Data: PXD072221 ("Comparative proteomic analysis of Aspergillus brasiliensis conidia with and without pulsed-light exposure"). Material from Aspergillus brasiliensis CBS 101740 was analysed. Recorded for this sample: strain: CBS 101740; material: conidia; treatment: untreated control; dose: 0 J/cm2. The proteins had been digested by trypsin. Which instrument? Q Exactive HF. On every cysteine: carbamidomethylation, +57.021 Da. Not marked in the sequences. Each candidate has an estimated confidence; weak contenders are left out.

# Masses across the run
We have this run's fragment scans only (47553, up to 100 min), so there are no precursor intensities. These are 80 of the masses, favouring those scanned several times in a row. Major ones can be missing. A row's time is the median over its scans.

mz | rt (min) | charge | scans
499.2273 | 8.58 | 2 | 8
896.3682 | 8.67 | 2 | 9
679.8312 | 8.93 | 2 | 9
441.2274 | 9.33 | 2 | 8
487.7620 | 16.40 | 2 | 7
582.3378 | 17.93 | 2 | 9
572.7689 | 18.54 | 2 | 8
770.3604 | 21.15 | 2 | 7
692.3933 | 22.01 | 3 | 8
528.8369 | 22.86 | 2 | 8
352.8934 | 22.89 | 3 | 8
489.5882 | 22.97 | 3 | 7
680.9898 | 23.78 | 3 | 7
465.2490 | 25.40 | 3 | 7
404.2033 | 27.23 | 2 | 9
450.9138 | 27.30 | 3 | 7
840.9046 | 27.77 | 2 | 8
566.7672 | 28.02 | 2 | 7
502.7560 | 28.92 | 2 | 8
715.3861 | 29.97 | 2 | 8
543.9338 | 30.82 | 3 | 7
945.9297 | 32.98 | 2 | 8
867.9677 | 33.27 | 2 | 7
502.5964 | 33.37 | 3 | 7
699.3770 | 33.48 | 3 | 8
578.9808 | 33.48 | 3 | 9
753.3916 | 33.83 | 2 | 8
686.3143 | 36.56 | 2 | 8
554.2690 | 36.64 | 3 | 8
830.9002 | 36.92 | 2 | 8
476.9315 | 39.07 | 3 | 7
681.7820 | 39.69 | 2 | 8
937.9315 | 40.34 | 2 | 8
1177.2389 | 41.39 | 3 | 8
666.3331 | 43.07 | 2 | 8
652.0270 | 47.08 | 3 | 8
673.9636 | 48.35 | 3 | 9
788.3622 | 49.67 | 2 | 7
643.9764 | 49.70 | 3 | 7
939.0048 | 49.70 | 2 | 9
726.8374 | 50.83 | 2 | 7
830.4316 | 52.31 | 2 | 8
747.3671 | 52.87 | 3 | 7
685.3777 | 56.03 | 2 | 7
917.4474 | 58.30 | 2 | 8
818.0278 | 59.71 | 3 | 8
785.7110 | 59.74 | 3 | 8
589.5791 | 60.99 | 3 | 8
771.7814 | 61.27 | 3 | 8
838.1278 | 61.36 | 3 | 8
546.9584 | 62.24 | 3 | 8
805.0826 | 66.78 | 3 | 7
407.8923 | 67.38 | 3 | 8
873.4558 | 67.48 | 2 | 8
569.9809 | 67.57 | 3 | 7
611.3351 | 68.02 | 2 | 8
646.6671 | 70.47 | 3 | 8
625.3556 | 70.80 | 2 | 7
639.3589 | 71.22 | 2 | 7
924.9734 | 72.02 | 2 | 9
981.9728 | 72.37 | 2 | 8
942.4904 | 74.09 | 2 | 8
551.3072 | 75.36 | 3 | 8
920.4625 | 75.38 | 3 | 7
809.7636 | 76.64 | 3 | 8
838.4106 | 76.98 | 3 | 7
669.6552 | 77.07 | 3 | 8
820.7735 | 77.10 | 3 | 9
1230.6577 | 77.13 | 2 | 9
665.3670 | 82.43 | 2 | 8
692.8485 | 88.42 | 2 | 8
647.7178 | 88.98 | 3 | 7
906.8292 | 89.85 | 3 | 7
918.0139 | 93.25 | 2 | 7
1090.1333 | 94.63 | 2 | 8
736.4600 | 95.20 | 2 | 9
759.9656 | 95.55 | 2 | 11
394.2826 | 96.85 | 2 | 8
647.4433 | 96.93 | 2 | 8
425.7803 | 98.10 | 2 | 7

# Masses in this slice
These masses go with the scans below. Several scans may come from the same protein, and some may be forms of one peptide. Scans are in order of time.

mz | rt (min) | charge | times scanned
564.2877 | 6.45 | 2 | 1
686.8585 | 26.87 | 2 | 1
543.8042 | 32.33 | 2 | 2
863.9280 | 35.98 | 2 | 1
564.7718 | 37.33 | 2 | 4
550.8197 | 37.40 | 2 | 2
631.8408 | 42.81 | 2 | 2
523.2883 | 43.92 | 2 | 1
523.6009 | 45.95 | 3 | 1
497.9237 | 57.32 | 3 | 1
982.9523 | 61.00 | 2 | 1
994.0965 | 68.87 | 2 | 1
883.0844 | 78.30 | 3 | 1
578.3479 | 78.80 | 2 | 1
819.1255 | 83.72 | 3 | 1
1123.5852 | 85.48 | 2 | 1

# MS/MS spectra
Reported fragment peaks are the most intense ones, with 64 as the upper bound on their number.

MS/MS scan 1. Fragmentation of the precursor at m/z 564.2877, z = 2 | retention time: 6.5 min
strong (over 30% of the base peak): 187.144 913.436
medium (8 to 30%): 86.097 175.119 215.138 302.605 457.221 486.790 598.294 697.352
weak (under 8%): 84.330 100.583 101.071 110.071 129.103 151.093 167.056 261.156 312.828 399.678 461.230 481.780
Match: TISEVHAEGGK, 0.99
From: Saccharopine dehydrogenase [NADP(+), L-glutamate-forming] (ASPBRDRAFT_75673, A0A1L9UHD6)
Marked peaks:
| m/z | ion |
|---|---|
| 187.14 | a2 |
| 913.44 | y9 |
| 457.22 | y9 2+ |
| 598.29 | y6 |
| 215.14 | b2 |
| 86.10 | imm. L/I |
| 697.35 | y7 |
| 129.10 | y1-H2O |
| 461.23 | y5 |
| 261.16 | y3 |
| 110.07 | imm. H |

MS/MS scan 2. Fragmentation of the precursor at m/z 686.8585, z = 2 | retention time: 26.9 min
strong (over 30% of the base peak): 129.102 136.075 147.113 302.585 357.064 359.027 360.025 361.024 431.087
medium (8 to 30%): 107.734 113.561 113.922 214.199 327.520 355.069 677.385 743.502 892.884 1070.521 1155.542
Match: no peptide assigned

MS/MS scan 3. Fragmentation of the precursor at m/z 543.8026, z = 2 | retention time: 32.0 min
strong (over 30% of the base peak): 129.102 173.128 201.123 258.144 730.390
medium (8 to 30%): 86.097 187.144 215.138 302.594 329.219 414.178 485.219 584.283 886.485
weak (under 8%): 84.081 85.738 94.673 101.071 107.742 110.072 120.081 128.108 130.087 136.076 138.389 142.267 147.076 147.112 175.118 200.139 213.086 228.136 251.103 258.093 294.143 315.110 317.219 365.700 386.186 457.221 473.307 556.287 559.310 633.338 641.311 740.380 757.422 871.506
Match: TVGVPCGVAVK, 0.99
From: Saccharopine dehydrogenase [NADP(+), L-glutamate-forming] (ASPBRDRAFT_75673, A0A1L9UHD6)
Marked peaks:
| m/z | ion |
|---|---|
| 173.13 | a2 |
| 730.39 | y7 |
| 258.14 | b3 |
| 201.12 | b2 |
| 129.10 | y1-H2O |
| 886.49 | y9 |
| 485.22 | int(PCGVA) |
| 414.18 | int(GVPC) |
| 584.28 | int(PCGVAV) |
| 365.70 | y7 2+ |
| 84.08 | imm. K-NH3 |
| 315.11 | int(PCG) |
| 317.22 | y3 |
| 147.11 | y1 |
| 258.09 | int(PC) |
| 633.34 | y6 |
| 473.31 | y5 |
| 228.14 | int(GVA) |
| 130.09 | y1-NH3 |

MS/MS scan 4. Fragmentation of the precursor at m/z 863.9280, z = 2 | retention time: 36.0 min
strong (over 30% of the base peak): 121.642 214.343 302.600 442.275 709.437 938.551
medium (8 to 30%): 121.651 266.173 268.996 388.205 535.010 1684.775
Match: ANEESGAEGTAPAVPLGR at M+1, 0.60; alternatively another sequence or form, 0.40
From: Oxidoreductase (ASPBRDRAFT_658990, A0A1L9UA79), if the peptide is right
Marked peaks:
| m/z | ion |
|---|---|
| 442.28 | y4 |
| 938.55 | y10 |
| 709.44 | y7 |

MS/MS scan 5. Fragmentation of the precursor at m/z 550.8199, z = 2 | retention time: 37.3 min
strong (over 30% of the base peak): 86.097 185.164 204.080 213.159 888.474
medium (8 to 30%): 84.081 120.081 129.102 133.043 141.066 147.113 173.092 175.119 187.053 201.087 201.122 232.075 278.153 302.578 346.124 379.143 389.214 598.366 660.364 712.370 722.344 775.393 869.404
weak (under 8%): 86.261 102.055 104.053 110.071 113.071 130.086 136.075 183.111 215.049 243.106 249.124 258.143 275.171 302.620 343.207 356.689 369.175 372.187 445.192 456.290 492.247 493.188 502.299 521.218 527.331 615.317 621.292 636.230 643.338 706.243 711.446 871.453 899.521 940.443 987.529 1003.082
Match: LVLDGTINQK, 0.99
From: Saccharopine dehydrogenase [NADP(+), L-glutamate-forming] (ASPBRDRAFT_75673, A0A1L9UHD6)
Marked peaks:
| m/z | ion |
|---|---|
| 185.16 | a2 |
| 86.10 | imm. L/I |
| 213.16 | b2 |
| 888.47 | y8 |
| 129.10 | y1-H2O |
| 775.39 | y7 |
| 660.36 | y6 |
| 147.11 | y1 |
| 389.21 | y3 |
| 84.08 | imm. K-NH3 |
| 130.09 | y1-NH3 |
| 258.14 | y2-NH3 |
| 372.19 | y3-NH3 |
| 502.30 | y4 |
| 871.45 | y8-NH3 |
| 275.17 | y2 |
| 643.34 | y6-NH3 |
Another precursor seems to contribute: CAFTEDVMK (2+, m/z 550.74): b2 232.08, y2 278.15, b3 379.14, y4 492.25, y5 621.29, y7 869.40, y8 940.44

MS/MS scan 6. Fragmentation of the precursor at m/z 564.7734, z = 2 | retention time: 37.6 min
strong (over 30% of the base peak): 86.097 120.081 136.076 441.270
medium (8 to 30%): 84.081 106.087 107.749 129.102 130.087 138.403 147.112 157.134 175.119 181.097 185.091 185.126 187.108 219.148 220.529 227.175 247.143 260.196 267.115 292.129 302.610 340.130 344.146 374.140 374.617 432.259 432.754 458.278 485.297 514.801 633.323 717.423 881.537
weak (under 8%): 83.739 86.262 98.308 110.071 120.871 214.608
Match: YQGFPEM[Oxidation]IK, 0.60; alternatively another sequence or form, 0.40
From: Saccharopine dehydrogenase [NADP(+), L-glutamate-forming] (ASPBRDRAFT_75673, A0A1L9UHD6), if the peptide is right
Marked peaks:
| m/z | ion |
|---|---|
| 86.10 | imm. L/I |
| 136.08 | imm. Y |
| 120.08 | imm. F |
| 129.10 | y1-H2O |
| 147.11 | y1 |
| 84.08 | imm. K-NH3 |
| 633.32 | y5 |
| 292.13 | b2 |
| 260.20 | y2 |
| 130.09 | y1-NH3 |
| 374.14 | int(PEM[Oxidation]) |

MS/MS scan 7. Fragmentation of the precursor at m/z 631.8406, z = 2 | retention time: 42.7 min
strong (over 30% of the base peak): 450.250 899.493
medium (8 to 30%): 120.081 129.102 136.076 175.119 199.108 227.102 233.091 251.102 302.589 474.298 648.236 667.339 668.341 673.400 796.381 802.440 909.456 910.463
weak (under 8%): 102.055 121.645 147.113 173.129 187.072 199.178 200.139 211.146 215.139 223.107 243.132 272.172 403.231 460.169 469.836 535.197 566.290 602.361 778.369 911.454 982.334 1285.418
Match: YSIPEAQTVVR, 0.99
From: Saccharopine dehydrogenase [NADP(+), L-glutamate-forming] (ASPBRDRAFT_75673, A0A1L9UHD6)
Marked peaks:
| m/z | ion |
|---|---|
| 899.49 | y8 |
| 450.25 | y8 2+ |
| 175.12 | y1 |
| 136.08 | imm. Y |
| 673.40 | y6 |
| 227.10 | int(PE) |
| 251.10 | b2 |
| 199.11 | int(PE-CO) |
| 802.44 | y7 |
| 233.09 | b2-H2O |
| 474.30 | y4 |
| 102.06 | imm. E |
| 223.11 | a2 |
| 602.36 | y5 |

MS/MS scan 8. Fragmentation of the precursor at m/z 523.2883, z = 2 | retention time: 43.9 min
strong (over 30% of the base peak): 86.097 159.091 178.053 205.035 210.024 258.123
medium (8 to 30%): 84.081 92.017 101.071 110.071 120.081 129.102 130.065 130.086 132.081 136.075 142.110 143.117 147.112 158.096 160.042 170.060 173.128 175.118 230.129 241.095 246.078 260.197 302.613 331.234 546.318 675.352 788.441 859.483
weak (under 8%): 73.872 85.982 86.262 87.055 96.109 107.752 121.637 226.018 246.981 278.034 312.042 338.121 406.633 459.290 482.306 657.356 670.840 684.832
Match: WAIESGAALK, 0.99
From: Glycosyl transferase family 3 domain-containing protein (ASPBRDRAFT_193474, A0A1L9UT23)
Marked peaks:
| m/z | ion |
|---|---|
| 86.10 | imm. L/I |
| 159.09 | imm. W |
| 258.12 | b2 |
| 230.13 | a2 |
| 788.44 | y8 |
| 147.11 | y1 |
| 675.35 | y7 |
| 129.10 | y1-H2O |
| 859.48 | y9 |
| 546.32 | y6 |
| 130.09 | y1-NH3 |
| 84.08 | imm. K-NH3 |
| 260.20 | y2 |
| 331.23 | y3 |
| 459.29 | y5 |
| 657.36 | y7-H2O |

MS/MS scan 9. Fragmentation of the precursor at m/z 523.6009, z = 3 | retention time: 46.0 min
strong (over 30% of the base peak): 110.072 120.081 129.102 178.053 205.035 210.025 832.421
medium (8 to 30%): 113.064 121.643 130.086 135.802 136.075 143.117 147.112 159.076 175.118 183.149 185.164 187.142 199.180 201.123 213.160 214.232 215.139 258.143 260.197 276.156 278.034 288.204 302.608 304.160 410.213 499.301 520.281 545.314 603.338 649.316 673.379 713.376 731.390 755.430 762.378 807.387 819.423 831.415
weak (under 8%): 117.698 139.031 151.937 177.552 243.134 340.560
Match: TLKEDYGIEMIEK, 0.99
From: Saccharopine dehydrogenase [NADP(+), L-glutamate-forming] (ASPBRDRAFT_75673, A0A1L9UHD6)
Marked peaks:
| m/z | ion |
|---|---|
| 129.10 | y1-H2O |
| 136.08 | imm. Y |
| 649.32 | y5 |
| 147.11 | y1 |
| 819.42 | y7 |
| 187.14 | a2 |
| 276.16 | y2 |
| 258.14 | y2-H2O |
| 410.21 | y7 2+ |
| 215.14 | b2 |
| 807.39 | b7 |
| 520.28 | y4 |
| 130.09 | y1-NH3 |

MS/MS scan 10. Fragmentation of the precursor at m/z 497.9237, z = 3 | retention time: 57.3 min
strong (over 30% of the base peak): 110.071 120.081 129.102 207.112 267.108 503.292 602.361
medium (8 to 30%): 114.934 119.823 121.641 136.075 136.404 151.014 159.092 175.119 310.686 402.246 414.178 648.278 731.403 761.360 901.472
Match: SFEHFIEVTNRL, 0.90
From: Glycosyl transferase family 3 domain-containing protein (ASPBRDRAFT_193474, A0A1L9UT23)
Marked peaks:
| m/z | ion |
|---|---|
| 120.08 | imm. F |
| 207.11 | a2 |
| 503.29 | y4 |
| 602.36 | y5 |
| 110.07 | imm. H |
| 267.11 | int(EH) |
| 731.40 | y6 |
| 402.25 | y3 |
| 761.36 | b6 |
| 648.28 | b5 |
| 414.18 | int(FEH) |

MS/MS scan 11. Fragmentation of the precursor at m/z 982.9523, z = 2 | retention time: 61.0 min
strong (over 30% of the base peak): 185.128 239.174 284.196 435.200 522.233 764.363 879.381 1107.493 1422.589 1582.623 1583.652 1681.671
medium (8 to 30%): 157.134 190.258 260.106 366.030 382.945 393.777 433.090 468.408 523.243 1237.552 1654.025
Match: ALVVCGEEDLDEISCAGK, 0.99
From: Glycosyl transferase family 3 domain-containing protein (ASPBRDRAFT_193474, A0A1L9UT23)
Marked peaks:
| m/z | ion |
|---|---|
| 284.20 | b3 |
| 185.13 | b2 |
| 522.23 | y5 |
| 1582.62 | y14 |
| 1422.59 | y13 |
| 1681.67 | y15 |
| 764.36 | y7 |
| 1107.49 | y10 |
| 879.38 | y8 |
| 435.20 | y4 |
| 260.11 | int(VC) |
| 157.13 | a2 |

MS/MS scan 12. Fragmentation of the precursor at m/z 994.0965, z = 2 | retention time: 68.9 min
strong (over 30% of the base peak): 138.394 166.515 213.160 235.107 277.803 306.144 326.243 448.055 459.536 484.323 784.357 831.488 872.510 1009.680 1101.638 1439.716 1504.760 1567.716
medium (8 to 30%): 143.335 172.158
Match: VLLLGSGFVTKPTVEVLSK, 0.60; alternatively another sequence or form, 0.40
From: Saccharopine dehydrogenase [NADP(+), L-glutamate-forming] (ASPBRDRAFT_75673, A0A1L9UHD6), if the peptide is right
Marked peaks:
| m/z | ion |
|---|---|
| 213.16 | b2 |
| 326.24 | b3 |
| 872.51 | y8 |
| 1101.64 | y10 |
| 831.49 | y16 2+ |

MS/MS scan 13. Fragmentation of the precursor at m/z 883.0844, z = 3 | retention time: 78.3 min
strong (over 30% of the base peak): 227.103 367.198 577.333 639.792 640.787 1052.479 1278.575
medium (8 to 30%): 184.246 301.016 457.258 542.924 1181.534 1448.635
Match: ITSFLSYCGGLPAPECSNNPLGYK at M+2, 0.60; alternatively another sequence or form, 0.40
From: Saccharopine dehydrogenase [NADP(+), L-glutamate-forming] (ASPBRDRAFT_75673, A0A1L9UHD6), if the peptide is right
Marked peaks:
| m/z | ion |
|---|---|
| 1278.58 | y11 |
| 639.79 | y11 2+ |
| 227.10 | int(PE) |
| 577.33 | y5 |
| 1052.48 | y9 |
| 367.20 | y3 |
| 1181.53 | y10 |

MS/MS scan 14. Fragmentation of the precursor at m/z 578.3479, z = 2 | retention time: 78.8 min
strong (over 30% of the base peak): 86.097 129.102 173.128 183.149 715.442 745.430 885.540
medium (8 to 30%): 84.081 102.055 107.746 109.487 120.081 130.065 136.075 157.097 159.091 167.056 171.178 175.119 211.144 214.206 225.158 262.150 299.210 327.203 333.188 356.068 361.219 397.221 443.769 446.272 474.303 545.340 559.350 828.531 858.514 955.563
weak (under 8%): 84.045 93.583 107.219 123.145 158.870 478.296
Match: SIPLWLLASR, 0.99
From: PRP1 splicing factor N-terminal domain-containing protein (ASPBRDRAFT_116606, A0A1L9UV42)
Marked peaks:
| m/z | ion |
|---|---|
| 86.10 | imm. L/I |
| 745.43 | y6 |
| 173.13 | a2 |
| 175.12 | y1 |
| 559.35 | y5 |
| 955.56 | y8 |
| 159.09 | imm. W |
| 858.51 | y7 |
| 446.27 | y4 |
| 397.22 | int(PLW) |
| 262.15 | y2 |
| 333.19 | y3 |
| 478.30 | y8 2+ |
Another precursor seems to contribute: GVLGLGLALVSR (2+, m/z 577.87): b2 157.10, b4 327.20, y3 361.22, y4 474.30, y5 545.34, y7 715.44, y8 828.53

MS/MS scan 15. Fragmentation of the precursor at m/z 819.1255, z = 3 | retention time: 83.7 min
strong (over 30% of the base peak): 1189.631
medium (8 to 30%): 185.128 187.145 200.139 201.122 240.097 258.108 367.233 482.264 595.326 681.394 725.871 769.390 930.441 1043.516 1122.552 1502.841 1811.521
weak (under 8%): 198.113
Match: ALEQVDLAISLIPYTFHANVIK, 0.60; alternatively another sequence or form, 0.40
From: Saccharopine dehydrogenase [NADP(+), L-glutamate-forming] (ASPBRDRAFT_75673, A0A1L9UHD6), if the peptide is right
Marked peaks:
| m/z | ion |
|---|---|
| 1189.63 | y10 |
| 595.33 | y10 2+ |
| 185.13 | b2 |
| 240.10 | int(EQ-H2O) |
| 258.11 | int(EQ) |
| 1502.84 | y13 |
| 201.12 | int(IS) |
| 681.39 | y6 |

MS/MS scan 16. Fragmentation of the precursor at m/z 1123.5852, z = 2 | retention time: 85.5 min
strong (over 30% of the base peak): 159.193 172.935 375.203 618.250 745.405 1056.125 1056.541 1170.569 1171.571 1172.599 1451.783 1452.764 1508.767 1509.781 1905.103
Match: TIFNLM[Oxidation]GPLAN[Deamidated]PVDWAIEAR at M+1, 0.50; alternatively TIFNLM[Oxidation]GPLANPVDWAIEAR at M+2, 0.40
The 1 Da shift has two readings: isotope or deamidation.
From: Glycosyl transferase family 3 domain-containing protein (ASPBRDRAFT_193474, A0A1L9UT23)
Marked peaks (top candidate):
| m/z | ion |
|---|---|
| 1509.78 | y14 |
| 1056.54 | y9 |
| 745.41 | y6 |
| 1171.57 | y10 |
| 1452.76 | y13 |
| 375.20 | y3 |

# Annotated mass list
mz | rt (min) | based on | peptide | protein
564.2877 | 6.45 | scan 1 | TISEVHAEGGK | Saccharopine dehydrogenase [NADP(+), L-glutamate-forming] (A0A1L9UHD6)
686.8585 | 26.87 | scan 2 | unassigned | -
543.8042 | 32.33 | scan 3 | TVGVPCGVAVK | Saccharopine dehydrogenase [NADP(+), L-glutamate-forming] (A0A1L9UHD6)
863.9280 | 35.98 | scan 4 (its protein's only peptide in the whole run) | ANEESGAEGTAPAVPLGR at M+1 (uncertain) | Oxidoreductase (A0A1L9UA79), if the peptide is right (rests on one peptide)
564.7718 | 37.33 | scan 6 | YQGFPEM[Oxidation]IK (uncertain) | Saccharopine dehydrogenase [NADP(+), L-glutamate-forming] (A0A1L9UHD6), if the peptide is right
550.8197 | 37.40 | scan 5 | LVLDGTINQK | Saccharopine dehydrogenase [NADP(+), L-glutamate-forming] (A0A1L9UHD6)
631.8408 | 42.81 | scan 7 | YSIPEAQTVVR | Saccharopine dehydrogenase [NADP(+), L-glutamate-forming] (A0A1L9UHD6)
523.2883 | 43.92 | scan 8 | WAIESGAALK | Glycosyl transferase family 3 domain-containing protein (A0A1L9UT23)
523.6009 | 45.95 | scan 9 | TLKEDYGIEMIEK | Saccharopine dehydrogenase [NADP(+), L-glutamate-forming] (A0A1L9UHD6)
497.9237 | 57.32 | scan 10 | SFEHFIEVTNRL | Glycosyl transferase family 3 domain-containing protein (A0A1L9UT23)
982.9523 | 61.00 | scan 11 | ALVVCGEEDLDEISCAGK | Glycosyl transferase family 3 domain-containing protein (A0A1L9UT23)
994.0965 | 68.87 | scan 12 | VLLLGSGFVTKPTVEVLSK (uncertain) | Saccharopine dehydrogenase [NADP(+), L-glutamate-forming] (A0A1L9UHD6), if the peptide is right
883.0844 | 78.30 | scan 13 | ITSFLSYCGGLPAPECSNNPLGYK at M+2 (uncertain) | Saccharopine dehydrogenase [NADP(+), L-glutamate-forming] (A0A1L9UHD6), if the peptide is right
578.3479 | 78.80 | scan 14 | SIPLWLLASR | PRP1 splicing factor N-terminal domain-containing protein (A0A1L9UV42)
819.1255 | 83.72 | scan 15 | ALEQVDLAISLIPYTFHANVIK (uncertain) | Saccharopine dehydrogenase [NADP(+), L-glutamate-forming] (A0A1L9UHD6), if the peptide is right
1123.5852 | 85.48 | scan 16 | TIFNLM[Oxidation]GPLAN[Deamidated]PVDWAIEAR at M+1 (uncertain) | Glycosyl transferase family 3 domain-containing protein (A0A1L9UT23)

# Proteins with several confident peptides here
- Scans 1, 3, 5, 7 and 9: 5 peptides of Saccharopine dehydrogenase [NADP(+), L-glutamate-forming] (ASPBRDRAFT_75673, A0A1L9UHD6). These scans cover residues 139-149, 235-245, 397-417 and 434-446 of its 448 residues. Scans 6, 12, 13 and 15 may belong here too.
- Scans 8, 10, 11 and 16: 4 peptides of Glycosyl transferase family 3 domain-containing protein (ASPBRDRAFT_193474, A0A1L9UT23). These scans cover residues 210-229, 254-271 and 407-428 of its 428 residues.